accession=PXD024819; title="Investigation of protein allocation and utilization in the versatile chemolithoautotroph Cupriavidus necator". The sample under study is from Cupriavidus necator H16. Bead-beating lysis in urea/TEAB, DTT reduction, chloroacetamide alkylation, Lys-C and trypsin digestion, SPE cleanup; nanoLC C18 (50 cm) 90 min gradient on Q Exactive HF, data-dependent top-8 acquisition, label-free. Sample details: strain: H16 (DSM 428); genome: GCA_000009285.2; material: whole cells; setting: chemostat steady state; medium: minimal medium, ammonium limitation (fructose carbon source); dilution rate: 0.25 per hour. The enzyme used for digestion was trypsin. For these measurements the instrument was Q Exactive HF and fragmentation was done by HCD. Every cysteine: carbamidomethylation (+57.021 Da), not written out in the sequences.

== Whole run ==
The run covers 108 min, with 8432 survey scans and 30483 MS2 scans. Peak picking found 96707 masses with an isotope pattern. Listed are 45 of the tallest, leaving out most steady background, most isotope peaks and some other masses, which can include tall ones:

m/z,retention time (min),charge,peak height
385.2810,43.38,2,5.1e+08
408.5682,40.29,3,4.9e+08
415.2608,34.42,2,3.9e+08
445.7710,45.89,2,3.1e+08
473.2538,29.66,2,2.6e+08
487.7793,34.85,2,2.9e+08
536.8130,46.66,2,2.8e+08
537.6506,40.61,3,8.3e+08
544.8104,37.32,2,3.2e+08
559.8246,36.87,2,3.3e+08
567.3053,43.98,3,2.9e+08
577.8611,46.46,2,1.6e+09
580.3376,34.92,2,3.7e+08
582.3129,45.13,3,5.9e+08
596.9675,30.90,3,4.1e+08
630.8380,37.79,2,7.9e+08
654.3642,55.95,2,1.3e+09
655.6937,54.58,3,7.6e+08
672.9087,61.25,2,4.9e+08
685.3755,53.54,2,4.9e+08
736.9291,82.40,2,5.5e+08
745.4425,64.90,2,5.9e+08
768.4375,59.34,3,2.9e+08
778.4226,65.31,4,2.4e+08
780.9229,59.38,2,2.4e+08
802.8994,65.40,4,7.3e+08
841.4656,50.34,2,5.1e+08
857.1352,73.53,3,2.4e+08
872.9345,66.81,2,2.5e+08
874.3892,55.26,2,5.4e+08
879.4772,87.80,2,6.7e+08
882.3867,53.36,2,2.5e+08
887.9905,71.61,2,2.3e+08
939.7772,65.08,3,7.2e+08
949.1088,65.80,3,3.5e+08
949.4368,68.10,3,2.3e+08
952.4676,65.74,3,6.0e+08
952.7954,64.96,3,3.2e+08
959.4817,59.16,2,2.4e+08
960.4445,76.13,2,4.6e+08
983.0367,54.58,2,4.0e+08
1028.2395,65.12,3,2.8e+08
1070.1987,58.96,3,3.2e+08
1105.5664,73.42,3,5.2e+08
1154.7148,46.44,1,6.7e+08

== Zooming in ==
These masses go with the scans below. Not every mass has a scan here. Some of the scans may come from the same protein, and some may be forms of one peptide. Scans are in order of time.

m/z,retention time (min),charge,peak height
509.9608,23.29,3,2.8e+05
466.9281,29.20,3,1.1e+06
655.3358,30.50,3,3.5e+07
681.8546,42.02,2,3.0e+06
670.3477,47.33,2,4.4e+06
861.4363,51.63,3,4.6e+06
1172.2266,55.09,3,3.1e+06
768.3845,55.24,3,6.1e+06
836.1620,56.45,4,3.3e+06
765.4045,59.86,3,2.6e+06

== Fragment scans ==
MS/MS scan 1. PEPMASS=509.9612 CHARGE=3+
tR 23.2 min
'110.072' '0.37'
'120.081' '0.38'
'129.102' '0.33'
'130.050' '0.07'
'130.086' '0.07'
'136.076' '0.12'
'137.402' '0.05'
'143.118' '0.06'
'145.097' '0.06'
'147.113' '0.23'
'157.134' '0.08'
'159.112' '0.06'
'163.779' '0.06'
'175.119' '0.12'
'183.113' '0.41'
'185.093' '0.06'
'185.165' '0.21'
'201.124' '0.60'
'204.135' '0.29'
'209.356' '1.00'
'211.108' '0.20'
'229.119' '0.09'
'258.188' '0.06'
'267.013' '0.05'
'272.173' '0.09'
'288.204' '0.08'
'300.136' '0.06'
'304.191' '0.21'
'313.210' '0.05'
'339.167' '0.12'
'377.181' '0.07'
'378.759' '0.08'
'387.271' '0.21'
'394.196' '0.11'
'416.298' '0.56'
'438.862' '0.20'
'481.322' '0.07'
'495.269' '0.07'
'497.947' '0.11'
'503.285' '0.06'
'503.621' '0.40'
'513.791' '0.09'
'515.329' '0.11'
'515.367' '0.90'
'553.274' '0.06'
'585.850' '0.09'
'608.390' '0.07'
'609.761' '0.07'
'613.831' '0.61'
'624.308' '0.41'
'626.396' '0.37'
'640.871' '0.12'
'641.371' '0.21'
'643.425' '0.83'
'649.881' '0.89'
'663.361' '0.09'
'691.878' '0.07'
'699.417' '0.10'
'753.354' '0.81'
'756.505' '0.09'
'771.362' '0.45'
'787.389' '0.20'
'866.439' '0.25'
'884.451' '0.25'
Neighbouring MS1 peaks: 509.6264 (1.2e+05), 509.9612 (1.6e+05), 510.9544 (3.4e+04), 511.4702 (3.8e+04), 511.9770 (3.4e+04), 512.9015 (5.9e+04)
Explained peaks: 515.367 -> y4 | 649.881 -> y10^2+ | 643.425 -> y5 | 753.354 -> b6-H2O | 201.124 -> a2 | 416.298 -> y3 | 771.362 -> b6 | 624.308 -> b5-H2O | 503.621 -> parent-H2O^3+ | 626.396 -> y5-NH3 | 129.102 -> y1-H2O | 866.439 -> b7-H2O | 884.451 -> b7 | 147.113 -> y1 | 641.371 -> y10-NH3^2+ | 211.108 -> b2-H2O | 640.871 -> y10-H2O^2+ | 339.167 -> b3-H2O | 699.417 -> y11^2+ | 229.119 -> b2 | 756.505 -> y6 | 585.850 -> y9^2+ | 378.759 -> y6^2+ | 495.269 -> b4-H2O | 130.086 -> y1-NH3 | 377.181 -> b6-H2O^2+ | 258.188 -> y4^2+
Likeliest peptide: EVQREELQVLRK selected as M+1 (99%)
From: Membrane protein involved in colicin uptake (H16_A1430, Q0KBQ6)

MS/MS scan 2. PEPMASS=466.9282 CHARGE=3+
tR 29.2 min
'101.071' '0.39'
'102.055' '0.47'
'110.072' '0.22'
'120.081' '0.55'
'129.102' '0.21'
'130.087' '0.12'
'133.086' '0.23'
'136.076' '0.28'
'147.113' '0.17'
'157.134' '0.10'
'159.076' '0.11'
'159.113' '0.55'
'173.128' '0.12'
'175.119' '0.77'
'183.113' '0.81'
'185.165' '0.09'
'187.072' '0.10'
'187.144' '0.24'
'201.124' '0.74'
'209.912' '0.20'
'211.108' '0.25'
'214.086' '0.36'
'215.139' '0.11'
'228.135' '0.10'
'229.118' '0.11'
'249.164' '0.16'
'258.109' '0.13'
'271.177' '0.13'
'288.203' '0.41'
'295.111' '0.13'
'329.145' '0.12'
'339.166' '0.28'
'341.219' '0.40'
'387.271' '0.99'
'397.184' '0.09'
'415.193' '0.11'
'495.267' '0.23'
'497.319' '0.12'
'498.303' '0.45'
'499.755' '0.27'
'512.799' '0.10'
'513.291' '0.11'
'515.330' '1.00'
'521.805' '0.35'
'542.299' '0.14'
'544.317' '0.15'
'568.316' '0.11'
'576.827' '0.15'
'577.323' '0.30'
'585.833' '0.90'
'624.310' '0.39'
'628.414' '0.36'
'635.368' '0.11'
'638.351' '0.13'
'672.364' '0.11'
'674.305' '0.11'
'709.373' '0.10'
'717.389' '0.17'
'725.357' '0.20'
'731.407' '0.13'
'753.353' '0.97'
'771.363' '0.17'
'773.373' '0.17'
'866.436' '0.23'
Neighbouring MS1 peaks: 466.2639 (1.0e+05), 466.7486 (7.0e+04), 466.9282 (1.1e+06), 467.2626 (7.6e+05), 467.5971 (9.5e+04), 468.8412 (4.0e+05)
Explained peaks: 515.330 -> y4 | 387.271 -> y3 | 753.353 -> b6-H2O | 585.833 -> y9^2+ | 175.119 -> y1 | 201.124 -> a2 | 102.055 -> a1 | 498.303 -> y4-NH3 | 288.203 -> y2 | 341.219 -> int. LQV | 624.310 -> b5-H2O | 101.071 -> immonium Q | 628.414 -> y5 | 521.805 -> y8^2+ | 577.323 -> y9-NH3^2+ | 339.166 -> b3-H2O | 211.108 -> b2-H2O | 866.436 -> b7-H2O | 495.267 -> b4-H2O | 771.363 -> b6 | 576.827 -> y9-H2O^2+ | 271.177 -> y2-NH3 | 497.319 -> y4-H2O | 229.118 -> b2 | 635.368 -> y10^2+ | 415.193 -> int. REE | 513.291 -> y8-NH3^2+ | 512.799 -> y8-H2O^2+ | 228.135 -> int. VQ | 397.184 -> int. REE-H2O
Likeliest peptide: EVQREELQVLR (99%)
From: Membrane protein involved in colicin uptake (H16_A1430, Q0KBQ6)

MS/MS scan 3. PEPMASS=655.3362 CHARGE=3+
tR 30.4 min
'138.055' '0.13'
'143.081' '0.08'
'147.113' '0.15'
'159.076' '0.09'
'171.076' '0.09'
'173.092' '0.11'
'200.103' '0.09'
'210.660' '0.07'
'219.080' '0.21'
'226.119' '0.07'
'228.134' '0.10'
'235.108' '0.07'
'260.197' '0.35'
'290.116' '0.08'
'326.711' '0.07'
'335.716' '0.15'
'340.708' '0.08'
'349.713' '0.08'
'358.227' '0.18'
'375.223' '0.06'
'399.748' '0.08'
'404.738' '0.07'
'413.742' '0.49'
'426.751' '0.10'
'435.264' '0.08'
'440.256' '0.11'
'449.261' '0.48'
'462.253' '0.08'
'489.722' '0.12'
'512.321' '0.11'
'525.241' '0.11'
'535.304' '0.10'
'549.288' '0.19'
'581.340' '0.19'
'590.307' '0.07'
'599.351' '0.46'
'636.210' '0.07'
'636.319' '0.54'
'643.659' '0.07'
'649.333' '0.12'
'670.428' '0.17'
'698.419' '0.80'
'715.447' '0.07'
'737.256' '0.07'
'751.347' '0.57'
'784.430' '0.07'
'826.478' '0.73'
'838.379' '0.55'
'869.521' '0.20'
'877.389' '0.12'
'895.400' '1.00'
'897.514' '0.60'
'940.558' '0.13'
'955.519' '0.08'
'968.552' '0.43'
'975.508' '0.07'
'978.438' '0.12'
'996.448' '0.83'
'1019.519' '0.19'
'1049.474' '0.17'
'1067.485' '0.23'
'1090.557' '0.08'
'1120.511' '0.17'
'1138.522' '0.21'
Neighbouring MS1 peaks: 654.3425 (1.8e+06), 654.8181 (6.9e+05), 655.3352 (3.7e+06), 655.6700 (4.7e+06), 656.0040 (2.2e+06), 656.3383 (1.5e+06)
Explained peaks: -
Likeliest peptide: no peptide assigned

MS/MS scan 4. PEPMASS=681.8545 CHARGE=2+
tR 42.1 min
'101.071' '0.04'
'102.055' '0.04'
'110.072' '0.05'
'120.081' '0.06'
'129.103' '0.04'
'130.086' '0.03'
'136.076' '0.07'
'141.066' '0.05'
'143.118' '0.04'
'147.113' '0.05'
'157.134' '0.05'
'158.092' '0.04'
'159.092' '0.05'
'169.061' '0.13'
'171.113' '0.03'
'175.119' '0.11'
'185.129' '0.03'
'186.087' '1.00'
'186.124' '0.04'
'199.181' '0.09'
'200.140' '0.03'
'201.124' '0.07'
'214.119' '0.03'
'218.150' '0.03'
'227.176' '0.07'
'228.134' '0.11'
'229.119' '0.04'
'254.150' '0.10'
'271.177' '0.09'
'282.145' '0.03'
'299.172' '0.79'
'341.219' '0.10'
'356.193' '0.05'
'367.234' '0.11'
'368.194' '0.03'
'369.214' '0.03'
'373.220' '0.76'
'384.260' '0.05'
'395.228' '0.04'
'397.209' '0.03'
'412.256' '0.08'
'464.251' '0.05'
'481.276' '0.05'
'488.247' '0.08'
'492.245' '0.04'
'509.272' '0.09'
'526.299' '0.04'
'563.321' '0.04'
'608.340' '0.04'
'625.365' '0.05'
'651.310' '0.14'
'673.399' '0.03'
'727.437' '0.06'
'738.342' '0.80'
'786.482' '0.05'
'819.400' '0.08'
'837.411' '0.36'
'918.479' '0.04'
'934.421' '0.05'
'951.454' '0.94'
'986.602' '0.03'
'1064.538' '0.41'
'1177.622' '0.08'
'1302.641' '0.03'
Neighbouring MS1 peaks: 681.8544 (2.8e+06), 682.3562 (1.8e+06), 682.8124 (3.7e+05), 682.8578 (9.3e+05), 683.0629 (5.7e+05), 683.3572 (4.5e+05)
Explained peaks: 186.087 -> b2 | 951.454 -> y8 | 738.342 -> y6 | 299.172 -> b3 | 373.220 -> y3 | 1064.538 -> y9 | 837.411 -> y7 | 651.310 -> y5 | 169.061 -> b2-NH3 | 228.134 -> int. NL | 175.119 -> y1 | 341.219 -> int. NLL | 271.177 -> a3 | 199.181 -> int. LL-CO | 509.272 -> b5-NH3 | 488.247 -> y4 | 819.400 -> y7-H2O | 412.256 -> b4 | 1177.622 -> y10 | 136.076 -> immonium Y | 227.176 -> int. LL | 934.421 -> y8-NH3 | 625.365 -> b6 | 356.193 -> y3-NH3 | 384.260 -> a4 | 526.299 -> b5 | 608.340 -> b6-NH3 | 158.092 -> a2 | 395.228 -> b4-NH3 | 186.124 -> int. NV-CO | 200.140 -> int. NL-CO | 214.119 -> int. NV | 282.145 -> b3-NH3
Likeliest peptide: ANLLNVSYDPTR (99%)
From: Sulfate-binding protein (cysP, Q0K9H7)

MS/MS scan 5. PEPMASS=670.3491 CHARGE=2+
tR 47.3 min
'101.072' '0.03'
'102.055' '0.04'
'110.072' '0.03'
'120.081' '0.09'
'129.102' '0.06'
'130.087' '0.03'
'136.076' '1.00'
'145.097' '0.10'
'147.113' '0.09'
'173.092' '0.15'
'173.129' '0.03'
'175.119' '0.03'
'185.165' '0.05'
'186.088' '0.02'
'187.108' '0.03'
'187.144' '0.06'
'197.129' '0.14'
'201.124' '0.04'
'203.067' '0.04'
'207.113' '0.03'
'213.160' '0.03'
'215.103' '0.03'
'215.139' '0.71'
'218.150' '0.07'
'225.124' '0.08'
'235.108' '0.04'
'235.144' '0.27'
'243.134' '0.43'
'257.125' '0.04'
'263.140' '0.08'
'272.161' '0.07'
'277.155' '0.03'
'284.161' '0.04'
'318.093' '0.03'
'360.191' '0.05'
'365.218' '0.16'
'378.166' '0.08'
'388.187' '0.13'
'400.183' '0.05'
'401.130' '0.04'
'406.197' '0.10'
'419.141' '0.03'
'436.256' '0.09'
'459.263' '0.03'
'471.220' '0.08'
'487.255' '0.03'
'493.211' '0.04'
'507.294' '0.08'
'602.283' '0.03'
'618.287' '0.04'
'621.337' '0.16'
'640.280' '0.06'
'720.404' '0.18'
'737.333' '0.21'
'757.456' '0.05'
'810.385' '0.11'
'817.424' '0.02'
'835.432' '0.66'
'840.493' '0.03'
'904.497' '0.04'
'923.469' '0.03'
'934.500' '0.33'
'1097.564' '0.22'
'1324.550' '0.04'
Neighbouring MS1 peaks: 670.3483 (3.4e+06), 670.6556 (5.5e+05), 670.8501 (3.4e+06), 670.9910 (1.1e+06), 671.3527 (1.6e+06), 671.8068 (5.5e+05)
Explained peaks: 136.076 -> immonium Y | 215.139 -> a2 | 835.432 -> y8 | 243.134 -> b2 | 934.500 -> y9 | 235.144 -> int. YV-CO | 1097.564 -> y10 | 720.404 -> y7 | 621.337 -> y6 | 365.218 -> y3 | 388.187 -> b3-H2O | 406.197 -> b3 | 436.256 -> y4 | 120.081 -> immonium F | 147.113 -> y1 | 225.124 -> b2-H2O | 507.294 -> y5 | 378.166 -> int. YVD | 263.140 -> int. YV | 218.150 -> y2 | 129.102 -> y1-H2O | 400.183 -> int. DVNA | 102.055 -> a1 | 257.125 -> int. NAA | 201.124 -> y2-NH3 | 130.087 -> y1-NH3 | 602.283 -> b5-H2O | 487.255 -> b4-H2O | 215.103 -> int. VD | 187.108 -> int. VD-CO | 277.155 -> int. LY | 817.424 -> y8-H2O | 186.088 -> int. NA
Likeliest peptide: ELYVDVNAAFAK (99%)
From: Sulfate-binding protein (cysP, Q0K9H7)

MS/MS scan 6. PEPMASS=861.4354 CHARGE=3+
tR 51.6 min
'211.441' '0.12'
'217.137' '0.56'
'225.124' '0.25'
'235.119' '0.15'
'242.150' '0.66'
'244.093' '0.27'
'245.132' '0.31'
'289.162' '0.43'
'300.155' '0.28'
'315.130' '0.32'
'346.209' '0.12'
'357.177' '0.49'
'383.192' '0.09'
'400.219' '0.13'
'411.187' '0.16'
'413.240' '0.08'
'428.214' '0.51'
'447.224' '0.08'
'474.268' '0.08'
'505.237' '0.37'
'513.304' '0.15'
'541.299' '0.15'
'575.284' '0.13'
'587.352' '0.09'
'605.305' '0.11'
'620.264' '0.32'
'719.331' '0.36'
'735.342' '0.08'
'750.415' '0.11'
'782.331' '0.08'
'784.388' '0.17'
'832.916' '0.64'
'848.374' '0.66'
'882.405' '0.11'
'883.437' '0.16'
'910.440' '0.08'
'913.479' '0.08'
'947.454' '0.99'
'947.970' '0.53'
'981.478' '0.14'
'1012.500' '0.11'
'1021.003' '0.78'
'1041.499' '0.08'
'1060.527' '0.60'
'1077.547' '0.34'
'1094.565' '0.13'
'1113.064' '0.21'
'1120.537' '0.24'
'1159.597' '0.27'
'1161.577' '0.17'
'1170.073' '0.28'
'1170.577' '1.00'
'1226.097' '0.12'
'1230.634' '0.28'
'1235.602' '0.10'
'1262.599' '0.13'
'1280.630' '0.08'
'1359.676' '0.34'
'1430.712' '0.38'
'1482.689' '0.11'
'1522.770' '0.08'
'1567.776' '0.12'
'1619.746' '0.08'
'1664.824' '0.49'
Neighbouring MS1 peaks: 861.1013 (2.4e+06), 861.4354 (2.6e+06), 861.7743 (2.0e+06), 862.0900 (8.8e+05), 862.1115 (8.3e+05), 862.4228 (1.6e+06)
Explained peaks: 1170.577 -> y23^2+ | 1021.003 -> y20^2+ | 242.150 -> b2 | 848.374 -> y8 | 832.916 -> y16^2+ | 1060.527 -> y10 | 428.214 -> b4 | 1664.824 -> y16 | 357.177 -> b3 | 289.162 -> y3 | 1430.712 -> y14 | 505.237 -> y5 | 719.331 -> y7 | 1077.547 -> y21^2+ | 1359.676 -> y13 | 315.130 -> int. QDA | 620.264 -> y6 | 300.155 -> int. DAL | 1230.634 -> y12 | 1159.597 -> y11 | 244.093 -> int. QD | 225.124 -> b2-NH3 | 1113.064 -> y22^2+ | 1161.577 -> y23-H2O^2+ | 784.388 -> y15^2+ | 883.437 -> y17^2+ | 411.187 -> b4-NH3 | 541.299 -> b5 | 513.304 -> a5 | 235.119 -> int. PH | 400.219 -> a4 | 1567.776 -> y15 | 1226.097 -> y24-NH3^2+ | 605.305 -> int. PHAEAV | 910.440 -> y18-NH3^2+ | 447.224 -> int. DALF | 413.240 -> int. EAVL
Likeliest peptide: IQDALFGATPHAEAVLVEVDTDGGR selected as M+1 (99%)
From: GNAT family N-acetyltransferase (H16_A3071, Q0K775)

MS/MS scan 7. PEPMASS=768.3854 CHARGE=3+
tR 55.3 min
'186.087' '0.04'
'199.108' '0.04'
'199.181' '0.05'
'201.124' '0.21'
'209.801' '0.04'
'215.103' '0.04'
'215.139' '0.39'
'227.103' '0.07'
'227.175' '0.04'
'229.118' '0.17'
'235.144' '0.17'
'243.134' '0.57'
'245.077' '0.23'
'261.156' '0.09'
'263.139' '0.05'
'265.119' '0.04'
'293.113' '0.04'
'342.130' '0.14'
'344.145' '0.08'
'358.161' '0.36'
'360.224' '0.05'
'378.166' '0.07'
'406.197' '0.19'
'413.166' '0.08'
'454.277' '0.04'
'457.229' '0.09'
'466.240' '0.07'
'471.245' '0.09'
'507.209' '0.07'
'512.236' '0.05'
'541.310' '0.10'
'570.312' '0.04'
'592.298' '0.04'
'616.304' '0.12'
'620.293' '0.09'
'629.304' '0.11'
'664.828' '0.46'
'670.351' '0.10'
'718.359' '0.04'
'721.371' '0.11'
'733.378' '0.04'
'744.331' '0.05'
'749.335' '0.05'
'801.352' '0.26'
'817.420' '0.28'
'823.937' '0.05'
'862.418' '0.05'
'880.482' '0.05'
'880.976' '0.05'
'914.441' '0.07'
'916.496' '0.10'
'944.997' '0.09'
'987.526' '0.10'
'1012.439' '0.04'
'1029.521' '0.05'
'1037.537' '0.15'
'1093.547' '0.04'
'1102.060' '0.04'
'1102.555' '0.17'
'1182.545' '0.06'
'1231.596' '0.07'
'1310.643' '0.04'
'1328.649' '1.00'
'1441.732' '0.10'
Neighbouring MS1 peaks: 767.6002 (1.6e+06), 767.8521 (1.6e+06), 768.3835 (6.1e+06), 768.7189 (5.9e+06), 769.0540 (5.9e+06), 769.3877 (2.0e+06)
Explained peaks: 1328.649 -> y12 | 243.134 -> b2 | 664.828 -> y12^2+ | 215.139 -> a2 | 358.161 -> int. DEL | 817.420 -> y7 | 245.077 -> int. DE | 406.197 -> b3 | 1102.555 -> y10 | 235.144 -> int. YV-CO | 342.130 -> int. PED | 616.304 -> y11^2+ | 721.371 -> y13^2+ | 916.496 -> y8 | 1441.732 -> y13 | 987.526 -> y9 | 670.351 -> y6 | 541.310 -> y5 | 471.245 -> int. DELL | 620.293 -> b5 | 457.229 -> int. VDEL | 344.145 -> int. VDE | 413.166 -> int. PEDA | 227.103 -> int. PE | 1231.596 -> y11 | 507.209 -> int. EYVD | 378.166 -> int. YVD | 199.181 -> int. LL-CO | 263.139 -> int. YV | 749.335 -> b6 | 862.418 -> b7 | 512.236 -> int. PEDAV | 454.277 -> y4 | 592.298 -> a5 | 215.103 -> int. VD | 199.108 -> int. PE-CO | 265.119 -> int. EY-CO | 227.175 -> int. LL | 1310.643 -> y12-H2O | 293.113 -> int. EY
Likeliest peptide: LEYVDELLPEDAVFESHGIK (99%)
From: Iron-binding protein IscA (iscA, Q0KCH0)

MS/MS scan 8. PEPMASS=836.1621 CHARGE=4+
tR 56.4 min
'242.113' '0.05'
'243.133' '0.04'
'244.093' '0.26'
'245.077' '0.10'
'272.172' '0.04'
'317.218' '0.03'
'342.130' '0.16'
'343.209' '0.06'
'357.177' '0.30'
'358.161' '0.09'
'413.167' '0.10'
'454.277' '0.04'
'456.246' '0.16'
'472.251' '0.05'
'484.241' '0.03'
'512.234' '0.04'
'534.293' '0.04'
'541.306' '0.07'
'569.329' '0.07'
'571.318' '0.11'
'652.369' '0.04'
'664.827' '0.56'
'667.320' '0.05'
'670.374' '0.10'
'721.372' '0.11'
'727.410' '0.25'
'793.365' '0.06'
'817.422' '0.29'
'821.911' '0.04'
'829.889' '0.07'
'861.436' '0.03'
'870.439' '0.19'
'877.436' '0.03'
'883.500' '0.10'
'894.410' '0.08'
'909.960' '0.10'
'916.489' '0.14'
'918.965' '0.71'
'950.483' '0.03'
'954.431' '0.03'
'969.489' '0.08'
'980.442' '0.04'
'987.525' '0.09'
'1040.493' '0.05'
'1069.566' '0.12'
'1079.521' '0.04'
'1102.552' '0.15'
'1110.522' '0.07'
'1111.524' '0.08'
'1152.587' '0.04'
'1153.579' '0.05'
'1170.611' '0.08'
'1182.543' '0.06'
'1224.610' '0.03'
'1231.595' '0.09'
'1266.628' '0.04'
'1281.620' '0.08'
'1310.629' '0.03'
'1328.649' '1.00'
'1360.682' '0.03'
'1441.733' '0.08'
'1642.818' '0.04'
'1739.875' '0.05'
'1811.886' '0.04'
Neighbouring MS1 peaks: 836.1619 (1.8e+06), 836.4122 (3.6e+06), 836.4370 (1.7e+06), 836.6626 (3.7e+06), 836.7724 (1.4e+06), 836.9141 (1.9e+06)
Compared with scan 7, this peptide measures about 1038.48 Da heavier. The peaks in common include scan 7's y8, y9, y10, y11, y12, y12^2+, y13 and y13^2+. Shifted by that mass: that scan's b2 to 1281.620 (b12 here).
Explained peaks: 1328.649 -> y12 | 664.827 -> y12^2+ | 817.422 -> y7 | 342.130 -> int. PED | 1102.552 -> y10 | 916.489 -> y8 | 721.372 -> y13^2+ | 413.167 -> int. PEDA | 245.077 -> int. DE | 358.161 -> int. DEL | 1231.595 -> y11 | 987.525 -> y9 | 1441.733 -> y13 | 894.410 -> b16^2+ | 1281.620 -> b12 | 541.306 -> y5 | 829.889 -> b15^2+ | 242.113 -> b3-H2O | 454.277 -> y4 | 512.234 -> int. PEDAV | 534.293 -> int. YKLE | 243.133 -> int. LE | 317.218 -> y3 | 1310.629 -> y12-H2O
Likeliest peptide: TTGCSGLAYKLEYVDELLPEDAVFESHGIK (90%)
From: Iron-binding protein IscA (iscA, Q0KCH0)

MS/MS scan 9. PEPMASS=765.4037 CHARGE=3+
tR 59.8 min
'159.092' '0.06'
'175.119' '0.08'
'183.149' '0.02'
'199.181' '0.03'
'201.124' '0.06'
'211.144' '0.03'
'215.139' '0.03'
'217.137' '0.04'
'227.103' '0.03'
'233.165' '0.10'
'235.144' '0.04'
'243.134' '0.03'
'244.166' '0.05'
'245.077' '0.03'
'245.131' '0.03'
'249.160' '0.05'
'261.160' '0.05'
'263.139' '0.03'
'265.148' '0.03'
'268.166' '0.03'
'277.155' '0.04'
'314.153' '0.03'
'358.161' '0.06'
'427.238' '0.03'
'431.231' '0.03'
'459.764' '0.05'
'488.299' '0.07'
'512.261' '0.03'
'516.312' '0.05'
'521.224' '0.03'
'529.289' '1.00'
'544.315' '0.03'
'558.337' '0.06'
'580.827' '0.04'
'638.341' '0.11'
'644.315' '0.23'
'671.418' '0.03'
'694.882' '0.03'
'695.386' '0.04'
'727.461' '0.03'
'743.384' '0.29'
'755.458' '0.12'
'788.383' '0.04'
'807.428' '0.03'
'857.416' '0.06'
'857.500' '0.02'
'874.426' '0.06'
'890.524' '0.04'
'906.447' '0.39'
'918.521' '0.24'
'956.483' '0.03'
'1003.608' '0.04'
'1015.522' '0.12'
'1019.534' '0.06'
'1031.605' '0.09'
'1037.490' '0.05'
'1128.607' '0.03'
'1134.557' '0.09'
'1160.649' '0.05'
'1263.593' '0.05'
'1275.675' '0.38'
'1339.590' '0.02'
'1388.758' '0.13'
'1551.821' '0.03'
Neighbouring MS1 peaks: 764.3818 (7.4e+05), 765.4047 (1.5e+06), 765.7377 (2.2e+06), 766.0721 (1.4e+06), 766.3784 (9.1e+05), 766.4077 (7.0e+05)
Explained peaks: 529.289 -> y4 | 906.447 -> y7 | 1275.675 -> b11 | 743.384 -> y6 | 918.521 -> b8 | 644.315 -> y5 | 1388.758 -> b12 | 755.458 -> b7 | 638.341 -> b11^2+ | 233.165 -> a2 | 1134.557 -> y9 | 1031.605 -> b9 | 175.119 -> y1 | 488.299 -> b4 | 358.161 -> int. LED | 1019.534 -> y8 | 159.092 -> immonium W | 261.160 -> b2 | 459.764 -> b8^2+ | 1160.649 -> b10 | 1263.593 -> y10 | 249.160 -> int. LY-CO | 235.144 -> int. YV-CO | 1003.608 -> a9 | 890.524 -> a8 | 580.827 -> b10^2+ | 277.155 -> int. LY | 695.386 -> b12^2+ isotope | 694.882 -> b12^2+ | 512.261 -> y4-NH3 | 265.148 -> y4^2+ | 521.224 -> int. YLED | 263.139 -> int. YV | 243.134 -> int. LE | 727.461 -> a7 | 245.077 -> int. ED | 268.166 -> int. PGL | 215.139 -> int. LE-CO | 544.315 -> int. PGLYL | 431.231 -> int. PGLY | 1551.821 -> b13
Likeliest peptide: FLARPGLYLEDLYVDPAWR (99%)
From: GNAT family N-acetyltransferase (H16_A3071, Q0K775)

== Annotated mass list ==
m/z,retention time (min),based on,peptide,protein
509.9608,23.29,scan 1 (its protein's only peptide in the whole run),EVQREELQVLRK selected as M+1,Membrane protein involved in colicin uptake (Q0KBQ6) (rests on one peptide)
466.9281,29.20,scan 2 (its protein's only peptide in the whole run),EVQREELQVLR,Membrane protein involved in colicin uptake (Q0KBQ6) (rests on one peptide)
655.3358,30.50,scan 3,unlabelled,-
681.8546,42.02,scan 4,ANLLNVSYDPTR,cysP
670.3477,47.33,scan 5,ELYVDVNAAFAK,cysP
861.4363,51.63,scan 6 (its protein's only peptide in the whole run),IQDALFGATPHAEAVLVEVDTDGGR selected as M+1,GNAT family N-acetyltransferase (Q0K775) (rests on one peptide)
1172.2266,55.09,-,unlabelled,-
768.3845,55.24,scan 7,LEYVDELLPEDAVFESHGIK,iscA
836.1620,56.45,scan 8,TTGCSGLAYKLEYVDELLPEDAVFESHGIK,iscA
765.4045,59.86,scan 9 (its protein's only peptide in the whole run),FLARPGLYLEDLYVDPAWR,GNAT family N-acetyltransferase (Q0K775) (rests on one peptide)

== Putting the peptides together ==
- Scans 1 and 2: 2 peptides of Membrane protein involved in colicin uptake (H16_A1430, Q0KBQ6). These scans cover residues 110-121 of its 263 residues.
- Scans 4 and 5: 2 peptides of Sulfate-binding protein (cysP, Q0K9H7). These scans cover residues 24-47 of its 334 residues.
- Scans 6 and 9: 2 peptides of GNAT family N-acetyltransferase (H16_A3071, Q0K775). These scans cover residues 43-67 and 82-100 of its 166 residues.
- Scans 7 and 8: 2 peptides of Iron-binding protein IscA (iscA, Q0KCH0). These scans cover residues 31-60 of its 106 residues.